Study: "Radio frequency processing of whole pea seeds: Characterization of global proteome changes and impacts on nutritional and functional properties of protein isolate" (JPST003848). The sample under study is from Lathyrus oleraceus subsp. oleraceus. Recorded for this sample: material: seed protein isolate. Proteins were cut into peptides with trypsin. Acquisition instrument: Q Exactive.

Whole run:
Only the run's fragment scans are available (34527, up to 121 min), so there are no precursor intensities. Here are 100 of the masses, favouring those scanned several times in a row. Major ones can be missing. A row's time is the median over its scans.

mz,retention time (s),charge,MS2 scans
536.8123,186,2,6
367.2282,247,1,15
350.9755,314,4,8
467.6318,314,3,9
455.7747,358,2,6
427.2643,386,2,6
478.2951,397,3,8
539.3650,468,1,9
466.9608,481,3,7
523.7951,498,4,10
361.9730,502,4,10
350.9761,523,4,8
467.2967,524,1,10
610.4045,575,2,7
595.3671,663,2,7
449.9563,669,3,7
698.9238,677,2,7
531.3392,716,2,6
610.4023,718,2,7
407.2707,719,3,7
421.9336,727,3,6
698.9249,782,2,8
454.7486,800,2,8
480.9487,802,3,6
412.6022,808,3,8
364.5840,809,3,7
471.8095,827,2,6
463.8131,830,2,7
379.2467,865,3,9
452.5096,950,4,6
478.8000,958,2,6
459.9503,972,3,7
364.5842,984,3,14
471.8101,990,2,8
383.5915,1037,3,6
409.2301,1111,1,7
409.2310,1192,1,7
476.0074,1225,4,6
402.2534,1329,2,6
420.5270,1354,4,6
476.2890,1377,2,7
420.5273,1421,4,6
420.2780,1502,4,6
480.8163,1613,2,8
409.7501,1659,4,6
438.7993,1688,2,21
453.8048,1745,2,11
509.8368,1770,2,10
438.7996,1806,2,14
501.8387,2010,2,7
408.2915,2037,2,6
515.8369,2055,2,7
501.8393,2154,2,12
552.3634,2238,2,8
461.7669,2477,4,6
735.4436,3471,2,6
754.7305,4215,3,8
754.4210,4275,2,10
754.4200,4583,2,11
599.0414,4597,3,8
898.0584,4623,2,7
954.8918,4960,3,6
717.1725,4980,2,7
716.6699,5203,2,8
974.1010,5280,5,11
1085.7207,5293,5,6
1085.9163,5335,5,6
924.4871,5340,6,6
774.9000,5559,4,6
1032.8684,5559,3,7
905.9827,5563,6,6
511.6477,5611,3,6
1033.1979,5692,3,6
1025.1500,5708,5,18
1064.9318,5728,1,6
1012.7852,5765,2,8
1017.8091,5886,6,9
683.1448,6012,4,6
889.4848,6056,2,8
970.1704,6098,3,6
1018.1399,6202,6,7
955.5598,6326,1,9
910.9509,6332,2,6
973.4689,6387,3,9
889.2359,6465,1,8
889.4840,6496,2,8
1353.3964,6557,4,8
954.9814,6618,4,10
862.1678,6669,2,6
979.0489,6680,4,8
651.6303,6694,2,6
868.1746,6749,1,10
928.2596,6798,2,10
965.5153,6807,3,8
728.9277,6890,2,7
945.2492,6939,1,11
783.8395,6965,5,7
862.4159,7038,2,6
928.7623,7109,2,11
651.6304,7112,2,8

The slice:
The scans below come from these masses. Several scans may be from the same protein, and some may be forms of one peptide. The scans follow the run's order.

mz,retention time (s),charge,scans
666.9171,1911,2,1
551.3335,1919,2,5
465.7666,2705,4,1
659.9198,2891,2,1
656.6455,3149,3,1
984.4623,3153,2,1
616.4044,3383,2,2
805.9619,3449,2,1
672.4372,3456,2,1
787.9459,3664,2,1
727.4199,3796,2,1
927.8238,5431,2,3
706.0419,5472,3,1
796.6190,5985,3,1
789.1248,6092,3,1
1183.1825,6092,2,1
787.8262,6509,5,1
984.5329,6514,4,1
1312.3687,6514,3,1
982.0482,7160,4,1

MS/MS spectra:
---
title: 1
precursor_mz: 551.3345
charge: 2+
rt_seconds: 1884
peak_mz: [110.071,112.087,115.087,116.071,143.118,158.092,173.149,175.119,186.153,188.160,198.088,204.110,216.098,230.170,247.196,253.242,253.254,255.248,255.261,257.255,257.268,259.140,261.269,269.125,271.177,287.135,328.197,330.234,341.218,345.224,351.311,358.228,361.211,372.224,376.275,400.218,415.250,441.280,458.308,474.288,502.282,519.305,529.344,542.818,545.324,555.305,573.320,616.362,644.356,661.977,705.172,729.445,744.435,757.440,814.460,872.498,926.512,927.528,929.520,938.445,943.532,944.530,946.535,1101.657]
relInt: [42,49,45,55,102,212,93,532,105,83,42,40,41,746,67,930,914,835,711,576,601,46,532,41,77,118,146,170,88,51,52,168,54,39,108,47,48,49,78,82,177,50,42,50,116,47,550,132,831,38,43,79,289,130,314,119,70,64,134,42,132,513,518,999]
Ranked matches:
* (+229.16)-QGSAAIGLR, near certain
Protein: Proteasome subunit alpha type-6 (KIW84_060180, A0A9D4W288)
Marked peaks: imm. R-NH3 (112.087); y1-NH3 (158.092); y1 (175.119); internal GSA-H2O (198.088); internal GSA (216.098); whole tag (230.170); y2-NH3 (271.177); internal GSAA (287.135); y3-NH3 (328.197); a1 (330.234); y3 (345.224); b1 (358.228); b2 (415.250); y4-NH3 (441.280); y4 (458.308); a3 (474.288); b3 (502.282); y5 (529.344); prec-NH3++ (542.818); a4 (545.324); b4-H2O (555.305); b4 (573.320); a5 (616.362); b5 (644.356); a6 (729.445); y8 (744.435); b6 (757.440); b7 (814.460); prec (1101.657)

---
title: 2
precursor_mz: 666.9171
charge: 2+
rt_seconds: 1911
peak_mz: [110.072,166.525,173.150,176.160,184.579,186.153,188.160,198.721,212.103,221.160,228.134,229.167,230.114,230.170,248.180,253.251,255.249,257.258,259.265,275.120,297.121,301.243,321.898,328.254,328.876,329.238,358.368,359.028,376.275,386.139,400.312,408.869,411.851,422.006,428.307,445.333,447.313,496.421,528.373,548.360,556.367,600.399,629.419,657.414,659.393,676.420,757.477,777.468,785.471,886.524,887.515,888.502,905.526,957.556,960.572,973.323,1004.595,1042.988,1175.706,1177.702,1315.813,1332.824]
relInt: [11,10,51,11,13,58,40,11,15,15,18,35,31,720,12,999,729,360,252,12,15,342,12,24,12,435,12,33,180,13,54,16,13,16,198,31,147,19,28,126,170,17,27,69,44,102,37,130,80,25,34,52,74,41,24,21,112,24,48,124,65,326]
Ranked matches:
* (+229.16)-VVQTQTAK(+229.16), near certain
Protein: GTP-binding protein (KIW84_015915, Q08152)
Marked peaks: whole tag (230.170); a1 (301.243); b1 (329.238); y1 (376.275); a2 (400.312); b2 (428.307); y2 (447.313); a3 (528.373); y3 (548.360); b3 (556.367); a4 (629.419); b4 (657.414); y4-NH3 (659.393); y4 (676.420); a5 (757.477); y5 (777.468); b5 (785.471); b6 (886.524); y6-H2O (887.515); y6-NH3 (888.502); y6 (905.526); b7 (957.556); y7 (1004.595); prec (1332.824)

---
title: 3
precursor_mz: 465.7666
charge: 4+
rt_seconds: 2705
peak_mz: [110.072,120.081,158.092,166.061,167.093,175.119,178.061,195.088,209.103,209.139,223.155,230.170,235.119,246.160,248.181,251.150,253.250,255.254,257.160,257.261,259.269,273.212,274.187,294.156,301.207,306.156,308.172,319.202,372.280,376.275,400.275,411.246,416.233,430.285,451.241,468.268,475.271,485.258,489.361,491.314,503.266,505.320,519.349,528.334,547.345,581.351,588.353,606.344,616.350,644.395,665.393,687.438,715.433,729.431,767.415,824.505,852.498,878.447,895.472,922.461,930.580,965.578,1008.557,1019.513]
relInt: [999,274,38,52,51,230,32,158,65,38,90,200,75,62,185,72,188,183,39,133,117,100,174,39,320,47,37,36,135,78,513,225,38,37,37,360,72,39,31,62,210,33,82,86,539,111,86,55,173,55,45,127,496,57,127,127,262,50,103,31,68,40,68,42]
Ranked matches:
* (+229.16)-AVFPAHLQGELGHVR, near certain
Protein: Uncharacterized protein (KIW84_058437, A0A9D4X7D9)
Marked peaks: imm. H (110.072); imm. F (120.081); y1-NH3 (158.092); internal GH-CO (167.093); y1 (175.119); internal GH (195.088); internal AH (209.103); internal HL-CO (223.155); whole tag (230.170); internal HL (251.150); y2-NH3 (257.160); a1 (273.212); y2 (274.187); internal GHV (294.156); b1 (301.207); internal PAH (306.156); internal LGH (308.172); a2 (372.280); b2 (400.275); y3 (411.246); y4-NH3 (451.241); y4 (468.268); a3 (519.349); b3 (547.345); y5 (581.351); b4 (644.395); a5 (687.438); b5 (715.433); y7 (767.415); b6 (852.498); y8-NH3 (878.447); y8 (895.472); b7 (965.578); y9 (1008.557)

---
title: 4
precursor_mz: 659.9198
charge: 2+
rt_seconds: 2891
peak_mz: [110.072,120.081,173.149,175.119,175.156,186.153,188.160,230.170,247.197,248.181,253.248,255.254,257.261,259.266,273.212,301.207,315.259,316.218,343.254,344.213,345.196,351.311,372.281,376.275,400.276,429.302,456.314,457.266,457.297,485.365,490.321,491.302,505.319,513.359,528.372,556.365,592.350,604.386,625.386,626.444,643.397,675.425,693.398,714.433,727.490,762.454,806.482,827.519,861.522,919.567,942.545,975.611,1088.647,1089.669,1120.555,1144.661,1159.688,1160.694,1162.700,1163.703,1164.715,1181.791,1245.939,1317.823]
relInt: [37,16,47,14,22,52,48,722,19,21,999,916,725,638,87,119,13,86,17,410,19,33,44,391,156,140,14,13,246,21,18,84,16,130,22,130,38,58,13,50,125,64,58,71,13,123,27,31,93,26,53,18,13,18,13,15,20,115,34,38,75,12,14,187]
Ranked matches:
* (+229.16)-AVLLTSEK(+229.16), very likely
Protein: Alanine--tRNA ligase (KIW84_074006, A0A9D4VSK7)
Marked peaks: whole tag (230.170); a1 (273.212); b1 (301.207); a2 (372.281); y1 (376.275); b2 (400.276); a3 (485.365); y2 (505.319); b3 (513.359); y3 (592.350); b4 (626.444); y4 (693.398); b5 (727.490); y5 (806.482); y6 (919.567)
Probably co-isolated: (+229.16)-NIVSALDK(+229.16), 2+, precursor 659.41. Ions: b2 (457.297); y2 (491.302); b3 (556.365); y3 (604.386); b4 (643.397); y4 (675.425); b5 (714.433); y5 (762.454); b6 (827.519); y6 (861.522); b7 (942.545)

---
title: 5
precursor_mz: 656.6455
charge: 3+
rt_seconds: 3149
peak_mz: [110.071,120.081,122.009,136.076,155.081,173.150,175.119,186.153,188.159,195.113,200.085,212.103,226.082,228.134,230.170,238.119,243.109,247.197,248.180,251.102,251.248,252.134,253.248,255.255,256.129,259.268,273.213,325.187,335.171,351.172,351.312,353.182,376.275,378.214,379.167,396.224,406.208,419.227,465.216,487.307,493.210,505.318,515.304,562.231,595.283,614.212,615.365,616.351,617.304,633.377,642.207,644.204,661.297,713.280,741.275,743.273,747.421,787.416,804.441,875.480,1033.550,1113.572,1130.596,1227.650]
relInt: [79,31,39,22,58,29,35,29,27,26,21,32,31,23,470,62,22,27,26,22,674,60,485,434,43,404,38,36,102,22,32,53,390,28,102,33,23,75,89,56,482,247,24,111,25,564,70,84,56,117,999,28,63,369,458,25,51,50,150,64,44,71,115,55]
Ranked matches:
* [+229.1629]-C[+45.9877]NC[+45.9877]VPPGTAGNQEK[+229.1629], very likely
Protein: Gibberellin-regulated protein 1 (KIW84_060089, A0A9D5A3D2)
Marked peaks: internal PG (155.081); internal PP (195.113); whole tag (230.170); internal PGT-H2O (238.119); internal NQ (243.109); internal PPG (252.134); internal PGT (256.129); a1 (351.172); internal PPGT (353.182); y1 (376.275); b1 (379.167); a2 (465.216); y2-H2O (487.307); b2 (493.210); y2 (505.318); a3 (614.212); y3-H2O (615.365); y3-NH3 (616.351); y3 (633.377); b3 (642.207); a4 (713.280); b4 (741.275); y4 (747.421); y5-NH3 (787.416); y5 (804.441); y6 (875.480); y8 (1033.550); y9-NH3 (1113.572); y9 (1130.596); y10 (1227.650)

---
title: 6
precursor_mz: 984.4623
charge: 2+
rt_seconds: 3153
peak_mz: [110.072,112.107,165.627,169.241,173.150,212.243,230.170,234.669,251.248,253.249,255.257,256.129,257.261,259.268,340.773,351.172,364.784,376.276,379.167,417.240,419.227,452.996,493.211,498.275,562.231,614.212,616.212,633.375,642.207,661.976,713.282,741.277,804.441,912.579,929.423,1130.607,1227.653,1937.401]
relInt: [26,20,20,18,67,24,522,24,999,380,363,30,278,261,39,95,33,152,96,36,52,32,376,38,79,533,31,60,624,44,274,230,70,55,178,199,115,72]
The same neutral mass as scan 5, at another charge and at about the same time. The peaks in common include that scan's b2, b3, b4, y1, y3, y5, y9 and y10.
Ranked matches:
* [+229.1629]-C[+45.9877]NC[+45.9877]VPPGTAGNQEK[+229.1629], very likely
Protein: Gibberellin-regulated protein 1 (KIW84_060089, A0A9D5A3D2)
Marked peaks: whole tag (230.170); internal PGT (256.129); a1 (351.172); y1 (376.276); b1 (379.167); b2 (493.211); a3 (614.212); y3 (633.375); b3 (642.207); a4 (713.282); b4 (741.277); y5 (804.441); y9 (1130.607); y10 (1227.653)

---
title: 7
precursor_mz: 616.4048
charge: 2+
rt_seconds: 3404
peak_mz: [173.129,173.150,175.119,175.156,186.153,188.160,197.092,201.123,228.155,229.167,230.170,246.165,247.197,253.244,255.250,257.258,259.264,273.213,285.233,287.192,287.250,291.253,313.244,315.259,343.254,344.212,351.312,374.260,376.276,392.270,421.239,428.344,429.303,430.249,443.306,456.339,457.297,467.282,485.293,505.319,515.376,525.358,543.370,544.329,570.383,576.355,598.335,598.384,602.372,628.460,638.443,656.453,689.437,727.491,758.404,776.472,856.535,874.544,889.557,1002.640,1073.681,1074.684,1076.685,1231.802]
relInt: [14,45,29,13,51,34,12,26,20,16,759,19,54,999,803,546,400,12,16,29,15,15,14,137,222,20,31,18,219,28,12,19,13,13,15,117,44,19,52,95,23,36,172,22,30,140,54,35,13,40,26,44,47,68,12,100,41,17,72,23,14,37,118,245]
Ranked matches:
* (+229.16)-LLSIAEK(+229.16), near certain
Protein: Uridine 5'-monophosphate synthase (KIW84_056101, A0A9D4WYE7)
Marked peaks: whole tag (230.170); a1 (315.259); b1 (343.254); y1 (376.276); a2 (428.344); b2 (456.339); y2 (505.319); a3 (515.376); b3-H2O (525.358); b3 (543.370); y3 (576.355); a4 (628.460); b4-H2O (638.443); b4 (656.453); y4 (689.437); b5 (727.491); y5 (776.472); b6 (856.535); y6 (889.557); prec (1231.802)

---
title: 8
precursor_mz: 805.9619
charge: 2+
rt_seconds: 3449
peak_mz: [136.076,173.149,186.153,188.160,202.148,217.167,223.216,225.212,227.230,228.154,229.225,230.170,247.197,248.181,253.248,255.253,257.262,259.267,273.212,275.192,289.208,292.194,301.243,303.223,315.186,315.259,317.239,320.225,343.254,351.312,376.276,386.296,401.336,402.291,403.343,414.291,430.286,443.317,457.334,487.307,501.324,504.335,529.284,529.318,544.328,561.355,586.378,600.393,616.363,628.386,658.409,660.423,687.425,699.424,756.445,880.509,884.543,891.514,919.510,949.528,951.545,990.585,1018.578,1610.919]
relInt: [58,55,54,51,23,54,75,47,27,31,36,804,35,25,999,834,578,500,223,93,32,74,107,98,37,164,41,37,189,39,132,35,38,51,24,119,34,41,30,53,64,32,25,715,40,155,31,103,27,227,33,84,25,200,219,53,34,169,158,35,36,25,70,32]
Ranked matches: no confident match

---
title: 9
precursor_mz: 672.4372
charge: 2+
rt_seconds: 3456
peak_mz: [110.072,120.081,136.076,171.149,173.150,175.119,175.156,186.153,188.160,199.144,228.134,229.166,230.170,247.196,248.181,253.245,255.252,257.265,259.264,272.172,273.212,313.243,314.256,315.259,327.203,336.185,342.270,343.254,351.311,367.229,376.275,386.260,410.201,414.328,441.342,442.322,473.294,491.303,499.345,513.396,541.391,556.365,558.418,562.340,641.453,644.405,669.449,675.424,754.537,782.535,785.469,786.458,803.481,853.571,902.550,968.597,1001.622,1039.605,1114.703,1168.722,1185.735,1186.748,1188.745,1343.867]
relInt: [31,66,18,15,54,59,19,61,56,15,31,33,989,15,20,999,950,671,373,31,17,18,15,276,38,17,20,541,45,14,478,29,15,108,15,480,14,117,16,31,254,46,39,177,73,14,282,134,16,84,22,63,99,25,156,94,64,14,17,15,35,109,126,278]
Ranked matches:
* (+229.16)-LVVQLADK(+229.16), near certain
Protein: Proteasome subunit alpha type-6 (KIW84_060180, A0A9D4W288)
Marked peaks: whole tag (230.170); a1 (315.259); internal VVQ (327.203); b1 (343.254); y1 (376.275); a2 (414.328); b2 (442.322); y2-H2O (473.294); y2 (491.303); a3 (513.396); b3 (541.391); y3 (562.340); a4 (641.453); b4 (669.449); y4 (675.424); a5 (754.537); b5 (782.535); y5-H2O (785.469); y5-NH3 (786.458); y5 (803.481); b6 (853.571); y6 (902.550); b7 (968.597); y7 (1001.622); prec (1343.867)

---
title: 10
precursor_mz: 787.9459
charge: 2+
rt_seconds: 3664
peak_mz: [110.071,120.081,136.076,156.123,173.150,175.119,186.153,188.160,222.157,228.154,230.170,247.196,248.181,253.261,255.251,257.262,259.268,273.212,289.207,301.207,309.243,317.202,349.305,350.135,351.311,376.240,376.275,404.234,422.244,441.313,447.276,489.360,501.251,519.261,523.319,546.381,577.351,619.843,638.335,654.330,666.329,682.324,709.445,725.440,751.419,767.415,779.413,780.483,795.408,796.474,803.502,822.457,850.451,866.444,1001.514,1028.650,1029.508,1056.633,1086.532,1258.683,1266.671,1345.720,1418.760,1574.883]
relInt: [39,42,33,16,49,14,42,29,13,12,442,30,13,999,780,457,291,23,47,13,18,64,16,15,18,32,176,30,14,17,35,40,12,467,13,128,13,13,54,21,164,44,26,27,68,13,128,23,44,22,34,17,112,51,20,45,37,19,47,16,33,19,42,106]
Ranked matches:
* (+229.16)-SSDFLSYGLK(+229.16), likely
Marked peaks: imm. F (120.081); imm. Y (136.076); whole tag (230.170); a1 (289.207); b1 (317.202); internal SDF (350.135); a2 (376.240); y1 (376.275); b2 (404.234); y2 (489.360); b3-H2O (501.251); b3 (519.261); y3 (546.381); a4 (638.335); b4 (666.329); y4 (709.445); a5 (751.419); b5 (779.413); y5 (796.474); b6 (866.444); a7 (1001.514); b7 (1029.508); y7 (1056.633); b8 (1086.532); y9 (1258.683); prec (1574.883)

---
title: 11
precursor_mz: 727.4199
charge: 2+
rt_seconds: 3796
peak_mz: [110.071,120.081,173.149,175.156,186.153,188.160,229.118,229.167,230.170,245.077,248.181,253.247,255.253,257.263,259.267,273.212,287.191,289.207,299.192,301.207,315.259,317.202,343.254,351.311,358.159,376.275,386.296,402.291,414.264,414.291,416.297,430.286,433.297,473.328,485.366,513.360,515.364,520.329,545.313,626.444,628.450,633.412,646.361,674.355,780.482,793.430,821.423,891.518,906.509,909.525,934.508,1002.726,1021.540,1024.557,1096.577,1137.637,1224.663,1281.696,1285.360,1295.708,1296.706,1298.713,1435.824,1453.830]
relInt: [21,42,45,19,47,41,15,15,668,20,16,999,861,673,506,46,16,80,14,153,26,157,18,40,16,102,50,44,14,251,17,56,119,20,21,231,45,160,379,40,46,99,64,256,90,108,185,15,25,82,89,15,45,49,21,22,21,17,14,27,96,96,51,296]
Ranked matches:
* (+229.16)-SLDEFLSGK(+229.16), near certain
Protein: Translation elongation factor EF1B beta/delta subunit guanine nucleotide exchange domain-containing protein (KIW84_020638, A0A9D4Y628)
Marked peaks: imm. F (120.081); whole tag (230.170); a1 (289.207); b1 (317.202); internal LDE (358.159); y1 (376.275); a2 (402.291); b2 (430.286); y2 (433.297); y3 (520.329); b3 (545.313); y4 (633.412); a4 (646.361); b4 (674.355); y5 (780.482); a5 (793.430); b5 (821.423); y6-H2O (891.518); a6 (906.509); y6 (909.525); b6 (934.508); b7 (1021.540); y7 (1024.557); y8 (1137.637); prec (1453.830)

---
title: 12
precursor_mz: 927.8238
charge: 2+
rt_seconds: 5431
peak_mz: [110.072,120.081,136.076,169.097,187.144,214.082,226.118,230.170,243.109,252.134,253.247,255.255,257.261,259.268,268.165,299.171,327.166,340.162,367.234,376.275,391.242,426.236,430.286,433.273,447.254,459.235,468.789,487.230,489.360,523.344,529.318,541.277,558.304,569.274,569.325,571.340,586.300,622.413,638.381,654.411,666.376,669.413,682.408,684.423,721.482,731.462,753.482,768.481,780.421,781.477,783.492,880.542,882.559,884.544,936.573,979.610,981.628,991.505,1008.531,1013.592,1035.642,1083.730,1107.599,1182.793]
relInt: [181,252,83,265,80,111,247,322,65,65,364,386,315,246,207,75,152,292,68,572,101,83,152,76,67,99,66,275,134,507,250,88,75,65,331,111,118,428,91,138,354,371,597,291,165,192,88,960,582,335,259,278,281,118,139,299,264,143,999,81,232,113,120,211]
Ranked matches: not identified
A peptide near this m/z would explain some peaks: (+229.16)-TVPAAVPAVVFLSGGQSEEEASVNLNAINQIK(+229.16), 4+, precursor 928.52. Ions: y1 (376.275); b2 (430.286); y2 (489.360); b5 (669.413); y4 (731.462); b6 (768.481); b8 (936.573); b9 (1035.642)

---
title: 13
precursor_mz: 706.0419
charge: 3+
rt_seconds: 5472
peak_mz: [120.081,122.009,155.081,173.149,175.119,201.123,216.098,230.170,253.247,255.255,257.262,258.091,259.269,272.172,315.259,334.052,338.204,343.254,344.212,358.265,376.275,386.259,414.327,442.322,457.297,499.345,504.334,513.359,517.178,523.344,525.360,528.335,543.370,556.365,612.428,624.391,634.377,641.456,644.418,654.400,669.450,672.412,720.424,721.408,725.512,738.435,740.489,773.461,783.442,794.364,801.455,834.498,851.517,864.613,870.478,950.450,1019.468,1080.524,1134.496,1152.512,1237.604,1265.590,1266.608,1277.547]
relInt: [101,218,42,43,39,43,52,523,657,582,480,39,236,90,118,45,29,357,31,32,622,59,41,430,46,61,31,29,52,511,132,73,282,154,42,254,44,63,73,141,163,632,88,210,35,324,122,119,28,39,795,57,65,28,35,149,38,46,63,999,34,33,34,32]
Ranked matches:
* [+229.1629]-LVTEEC[+45.9877]SDLLNTFK[+229.1629], very likely
Protein: Uncharacterized protein (KIW84_058437, A0A9D4X7D9)
Marked peaks: imm. F (120.081); internal VT (201.123); internal NT (216.098); whole tag (230.170); a1 (315.259); b1 (343.254); y1-H2O (358.265); y1 (376.275); a2 (414.327); b2 (442.322); y2 (523.344); b3-H2O (525.360); b3 (543.370); y3 (624.391); a4 (644.418); b4-H2O (654.400); b4 (672.412); y4-H2O (720.424); y4-NH3 (721.408); y4 (738.435); a5 (773.461); b5-H2O (783.442); b5 (801.455); y5-NH3 (834.498); y5 (851.517); b6 (950.450); b7-H2O (1019.468); b8-H2O (1134.496); b8 (1152.512); a9 (1237.604); b9 (1265.590)

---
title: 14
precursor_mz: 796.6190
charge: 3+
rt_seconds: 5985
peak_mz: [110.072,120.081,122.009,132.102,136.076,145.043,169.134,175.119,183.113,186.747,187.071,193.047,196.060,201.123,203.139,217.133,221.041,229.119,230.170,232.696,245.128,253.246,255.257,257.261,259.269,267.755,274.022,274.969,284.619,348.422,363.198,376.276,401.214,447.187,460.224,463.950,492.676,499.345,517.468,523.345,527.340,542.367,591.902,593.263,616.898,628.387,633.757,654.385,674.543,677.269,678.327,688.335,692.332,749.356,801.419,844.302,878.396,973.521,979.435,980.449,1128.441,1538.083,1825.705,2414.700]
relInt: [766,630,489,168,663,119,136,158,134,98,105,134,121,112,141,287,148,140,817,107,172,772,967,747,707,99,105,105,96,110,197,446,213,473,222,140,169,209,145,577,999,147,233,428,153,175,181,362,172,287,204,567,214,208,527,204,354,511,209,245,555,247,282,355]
Ranked matches:
* [+229.1629]-C[+45.9877]VDVGETC[+45.9877]HSAC[+45.9877]DSC[+45.9877]IC[+45.9877]AL, very likely
Protein: Seed trypsin/chymotrypsin inhibitor TI5-72 (TI572, Q41066)
Marked peaks: imm. H (110.072); y1 (132.102); y2 (203.139); whole tag (230.170); b2-H2O (460.224); b3 (593.263); b4 (692.332); b5 (749.356); b13++ (844.302); b6 (878.396); b7 (979.435); b8 (1128.441)

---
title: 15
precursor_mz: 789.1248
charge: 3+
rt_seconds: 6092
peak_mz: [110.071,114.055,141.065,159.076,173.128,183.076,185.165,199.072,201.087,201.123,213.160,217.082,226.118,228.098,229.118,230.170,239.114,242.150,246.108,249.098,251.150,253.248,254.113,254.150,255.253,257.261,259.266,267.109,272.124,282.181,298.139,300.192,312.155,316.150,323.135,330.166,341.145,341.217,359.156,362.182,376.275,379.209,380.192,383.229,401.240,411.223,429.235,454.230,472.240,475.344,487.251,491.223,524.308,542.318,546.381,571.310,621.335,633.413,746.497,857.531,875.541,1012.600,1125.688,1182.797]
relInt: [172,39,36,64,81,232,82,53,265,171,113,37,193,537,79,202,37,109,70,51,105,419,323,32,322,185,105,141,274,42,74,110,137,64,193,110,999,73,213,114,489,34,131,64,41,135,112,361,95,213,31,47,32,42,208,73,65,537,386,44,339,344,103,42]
Ranked matches:
* (+42.01)-ASASLVESLVLQLHEISAVK(+229.16), near certain
Protein: Uridine 5'-monophosphate synthase (KIW84_056101, A0A9D4WYE7)
Marked peaks: imm. H (110.071); b1 (114.055); internal SA-H2O (141.065); internal SA (159.076); internal SL-CO (173.128); b2-H2O (183.076); internal LV-CO (185.165); internal ES-H2O (199.072); b2 (201.087); internal SL (201.123); internal LV (213.160); internal ES (217.082); internal SAS-H2O (228.098); internal VE (229.118); whole tag (230.170); internal HE-CO (239.114); internal LQ (242.150); internal SAS (246.108); internal HE-H2O (249.098); internal LH (251.150); b3-H2O (254.113); internal HE (267.109); b3 (272.124); internal SLV-H2O (282.181); internal VES-H2O (298.139); internal SLV (300.192); internal ESL-H2O (312.155); internal VES (316.150); internal ESL (330.166); b4-H2O (341.145); internal VLQ (341.217); b4 (359.156); internal LHE-H2O (362.182); y1 (376.275); internal QLH (379.209); internal LHE (380.192); internal SLVE (429.235); b5-H2O (454.230); b5 (472.240); y2 (475.344); y3 (546.381); b6 (571.310); y4 (633.413); y5 (746.497); y6-H2O (857.531); y6 (875.541); y7 (1012.600); y8 (1125.688)

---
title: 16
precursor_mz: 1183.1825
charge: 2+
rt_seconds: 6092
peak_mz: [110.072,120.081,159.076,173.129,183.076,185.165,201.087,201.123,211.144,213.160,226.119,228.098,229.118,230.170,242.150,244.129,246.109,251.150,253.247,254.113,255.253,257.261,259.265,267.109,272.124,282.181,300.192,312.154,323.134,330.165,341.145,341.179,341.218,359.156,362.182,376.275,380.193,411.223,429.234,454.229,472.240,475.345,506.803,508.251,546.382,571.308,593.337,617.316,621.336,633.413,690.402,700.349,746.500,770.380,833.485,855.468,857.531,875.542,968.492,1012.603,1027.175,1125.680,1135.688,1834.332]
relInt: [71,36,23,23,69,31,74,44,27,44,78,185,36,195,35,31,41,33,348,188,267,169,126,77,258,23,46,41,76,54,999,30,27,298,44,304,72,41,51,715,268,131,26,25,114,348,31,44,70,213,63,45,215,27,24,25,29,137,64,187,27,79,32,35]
The same neutral mass as scan 15, at another charge and at about the same time. Shared peaks include that scan's y1, y2, y3, y4, y5, y6, y7 and y8.
Ranked matches:
* (+42.01)-ASASLVESLVLQLHEISAVK(+229.16), near certain
Protein: Uridine 5'-monophosphate synthase (KIW84_056101, A0A9D4WYE7)
Marked peaks: imm. H (110.072); internal SA (159.076); internal SL-CO (173.129); b2-H2O (183.076); internal LV-CO (185.165); b2 (201.087); internal SL (201.123); internal LV (213.160); internal SAS-H2O (228.098); internal VE (229.118); whole tag (230.170); internal LQ (242.150); a3 (244.129); internal SAS (246.109); internal LH (251.150); b3-H2O (254.113); internal HE (267.109); b3 (272.124); internal SLV-H2O (282.181); internal SLV (300.192); internal ESL-H2O (312.154); internal ESL (330.165); b4-H2O (341.145); internal VLQ (341.218); b4 (359.156); internal LHE-H2O (362.182); y1 (376.275); internal LHE (380.193); internal SLVE (429.234); b5-H2O (454.229); b5 (472.240); y2 (475.345); internal QLHE (508.251); y3 (546.382); b6 (571.308); y4 (633.413); b7 (700.349); y5 (746.500); y6-H2O (857.531); y6 (875.542); y7 (1012.603); y8 (1125.680)

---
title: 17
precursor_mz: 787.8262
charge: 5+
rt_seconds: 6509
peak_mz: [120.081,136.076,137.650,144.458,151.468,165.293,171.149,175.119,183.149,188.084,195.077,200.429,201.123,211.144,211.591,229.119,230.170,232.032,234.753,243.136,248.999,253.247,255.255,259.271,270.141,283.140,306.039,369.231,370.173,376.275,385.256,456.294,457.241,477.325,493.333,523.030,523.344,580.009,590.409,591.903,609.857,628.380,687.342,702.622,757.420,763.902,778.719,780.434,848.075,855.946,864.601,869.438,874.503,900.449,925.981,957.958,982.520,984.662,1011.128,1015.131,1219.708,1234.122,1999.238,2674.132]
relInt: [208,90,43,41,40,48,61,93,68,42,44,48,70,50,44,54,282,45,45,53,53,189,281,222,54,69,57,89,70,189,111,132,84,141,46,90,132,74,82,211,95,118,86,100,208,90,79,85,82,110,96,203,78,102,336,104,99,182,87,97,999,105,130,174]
Ranked matches:
* [+229.1629]-AIEGDFK[+229.1629]PGQSC[+45.9877]LIIEDLVTSGTSVLETAAPLR, very likely
Protein: Uridine 5'-monophosphate synthase (KIW84_056101, A0A9D4WYE7)
Marked peaks: imm. F (120.081); y1 (175.119); whole tag (230.170); internal PGQ (283.140); internal PGQS (370.173); y3 (385.256); y4 (456.294); y6 (628.380); y7 (757.420); b12++ (869.438); b13++ (925.981); b14++ (982.520); b7 (1219.708)

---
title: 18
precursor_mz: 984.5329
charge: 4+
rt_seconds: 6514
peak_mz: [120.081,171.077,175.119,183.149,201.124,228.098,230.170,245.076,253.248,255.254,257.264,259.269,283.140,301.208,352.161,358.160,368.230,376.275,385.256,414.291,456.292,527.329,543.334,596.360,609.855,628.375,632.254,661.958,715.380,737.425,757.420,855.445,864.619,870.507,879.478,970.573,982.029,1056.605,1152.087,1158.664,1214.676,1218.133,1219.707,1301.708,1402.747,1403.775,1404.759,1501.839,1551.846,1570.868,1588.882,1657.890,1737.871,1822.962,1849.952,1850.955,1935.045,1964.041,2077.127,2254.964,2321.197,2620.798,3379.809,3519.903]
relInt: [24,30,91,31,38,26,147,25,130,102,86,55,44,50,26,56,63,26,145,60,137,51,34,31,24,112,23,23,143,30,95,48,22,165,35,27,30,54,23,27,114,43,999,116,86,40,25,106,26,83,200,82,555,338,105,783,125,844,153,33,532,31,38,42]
Same neutral mass as scan 17, in a different charge state and at about the same time. Recurring here: that scan's b7, y1, y3, y4, y6 and y7.
Ranked matches:
* [+229.1629]-AIEGDFK[+229.1629]PGQSC[+45.9877]LIIEDLVTSGTSVLETAAPLR, very likely
Protein: Uridine 5'-monophosphate synthase (KIW84_056101, A0A9D4WYE7)
Marked peaks: imm. F (120.081); y1 (175.119); internal VT (201.124); whole tag (230.170); internal ED (245.076); internal PGQ (283.140); b1 (301.208); internal IED (358.160); y3-NH3 (368.230); y3 (385.256); b2 (414.291); y4 (456.292); y5 (527.329); b3 (543.334); y6 (628.375); internal PGQSC[+45.9877]L (632.254); b5 (715.380); y7 (757.420); y8 (870.507); y10 (1056.605); b17-H2O++ (1152.087); y12 (1214.676); b7 (1219.707); y13 (1301.708); y14 (1402.747); b10 (1501.839); b11-H2O (1570.868); b11 (1588.882); b12 (1737.871); a13 (1822.962); b13 (1850.955); b14 (1964.041); b15 (2077.127); b17 (2321.197)

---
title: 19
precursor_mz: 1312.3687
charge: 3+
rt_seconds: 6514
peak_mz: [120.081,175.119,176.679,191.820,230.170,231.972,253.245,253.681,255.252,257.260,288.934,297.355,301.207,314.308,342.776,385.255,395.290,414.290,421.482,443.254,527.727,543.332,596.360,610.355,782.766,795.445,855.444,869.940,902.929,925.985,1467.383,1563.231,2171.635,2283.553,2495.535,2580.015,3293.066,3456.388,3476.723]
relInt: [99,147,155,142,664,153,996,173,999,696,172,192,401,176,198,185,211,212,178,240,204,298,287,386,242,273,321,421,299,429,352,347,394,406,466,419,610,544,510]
The same neutral mass as scan 17, at another charge and at about the same time. Recurring here: that scan's b13++, y1 and y3.
Ranked matches:
* [+229.1629]-AIEGDFK[+229.1629]PGQSC[+45.9877]LIIEDLVTSGTSVLETAAPLR, toss-up
Protein: Uridine 5'-monophosphate synthase (KIW84_056101, A0A9D4WYE7), if the peptide is right
Marked peaks: imm. F (120.081); y1 (175.119); whole tag (230.170); b1 (301.207); y3 (385.255); b2 (414.290); b3 (543.332); b7++ (610.355); b13++ (925.985)

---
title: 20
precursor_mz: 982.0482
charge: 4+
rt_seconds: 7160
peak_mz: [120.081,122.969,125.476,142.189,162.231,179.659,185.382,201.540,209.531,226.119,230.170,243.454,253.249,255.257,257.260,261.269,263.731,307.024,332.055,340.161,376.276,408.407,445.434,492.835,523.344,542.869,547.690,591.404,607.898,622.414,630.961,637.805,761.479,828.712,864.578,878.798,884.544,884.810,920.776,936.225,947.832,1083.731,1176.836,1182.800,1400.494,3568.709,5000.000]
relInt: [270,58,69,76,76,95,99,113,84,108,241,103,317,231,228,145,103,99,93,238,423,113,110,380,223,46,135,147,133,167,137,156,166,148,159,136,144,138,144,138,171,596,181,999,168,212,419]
Ranked matches: not identified

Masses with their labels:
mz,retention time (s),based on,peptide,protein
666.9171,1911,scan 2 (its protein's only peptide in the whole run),(+229.16)-VVQTQTAK(+229.16),GTP-binding protein (Q08152) (rests on one peptide)
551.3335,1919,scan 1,(+229.16)-QGSAAIGLR,Proteasome subunit alpha type-6 (A0A9D4W288)
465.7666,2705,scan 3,(+229.16)-AVFPAHLQGELGHVR,Uncharacterized protein (A0A9D4X7D9)
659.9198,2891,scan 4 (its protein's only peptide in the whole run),(+229.16)-AVLLTSEK(+229.16),Alanine--tRNA ligase (A0A9D4VSK7) (rests on one peptide)
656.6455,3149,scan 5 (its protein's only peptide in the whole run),[+229.1629]-C[+45.9877]NC[+45.9877]VPPGTAGNQEK[+229.1629],Gibberellin-regulated protein 1 (A0A9D5A3D2) (rests on one peptide)
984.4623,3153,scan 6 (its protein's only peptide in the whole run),[+229.1629]-C[+45.9877]NC[+45.9877]VPPGTAGNQEK[+229.1629],Gibberellin-regulated protein 1 (A0A9D5A3D2) (rests on one peptide)
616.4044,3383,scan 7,(+229.16)-LLSIAEK(+229.16),Uridine 5'-monophosphate synthase (A0A9D4WYE7)
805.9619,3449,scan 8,unknown,-
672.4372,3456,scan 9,(+229.16)-LVVQLADK(+229.16),Proteasome subunit alpha type-6 (A0A9D4W288)
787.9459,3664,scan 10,(+229.16)-SSDFLSYGLK(+229.16) (uncertain),-
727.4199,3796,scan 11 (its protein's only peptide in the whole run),(+229.16)-SLDEFLSGK(+229.16),Translation elongation factor EF1B beta/delta subunit guanine nucleotide exchange domain-containing protein (A0A9D4Y628) (rests on one peptide)
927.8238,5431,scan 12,unknown,-
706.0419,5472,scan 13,[+229.1629]-LVTEEC[+45.9877]SDLLNTFK[+229.1629],Uncharacterized protein (A0A9D4X7D9)
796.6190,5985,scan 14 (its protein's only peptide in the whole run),[+229.1629]-C[+45.9877]VDVGETC[+45.9877]HSAC[+45.9877]DSC[+45.9877]IC[+45.9877]AL,TI572 (rests on one peptide)
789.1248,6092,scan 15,(+42.01)-ASASLVESLVLQLHEISAVK(+229.16),Uridine 5'-monophosphate synthase (A0A9D4WYE7)
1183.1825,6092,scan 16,(+42.01)-ASASLVESLVLQLHEISAVK(+229.16),Uridine 5'-monophosphate synthase (A0A9D4WYE7)
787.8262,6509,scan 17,[+229.1629]-AIEGDFK[+229.1629]PGQSC[+45.9877]LIIEDLVTSGTSVLETAAPLR,Uridine 5'-monophosphate synthase (A0A9D4WYE7)
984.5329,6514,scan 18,[+229.1629]-AIEGDFK[+229.1629]PGQSC[+45.9877]LIIEDLVTSGTSVLETAAPLR,Uridine 5'-monophosphate synthase (A0A9D4WYE7)
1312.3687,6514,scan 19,[+229.1629]-AIEGDFK[+229.1629]PGQSC[+45.9877]LIIEDLVTSGTSVLETAAPLR (uncertain),"Uridine 5'-monophosphate synthase (A0A9D4WYE7), if the peptide is right"
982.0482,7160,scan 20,unknown,-

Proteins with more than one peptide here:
- Scans 1 and 9: 2 peptides of Proteasome subunit alpha type-6 (KIW84_060180, A0A9D4W288). These scans cover residues 61-69 and 138-145 of its 315 residues.
- Scans 3 and 13: 2 peptides of Uncharacterized protein (KIW84_058437, A0A9D4X7D9). These scans cover residues 203-217 and 251-264 of its 282 residues.
- Scans 7, 15, 16, 17 and 18: 3 peptides of Uridine 5'-monophosphate synthase (KIW84_056101, A0A9D4WYE7). These scans cover residues 2-21, 105-137 and 292-298 of its 478 residues. Scan 19 may belong here too.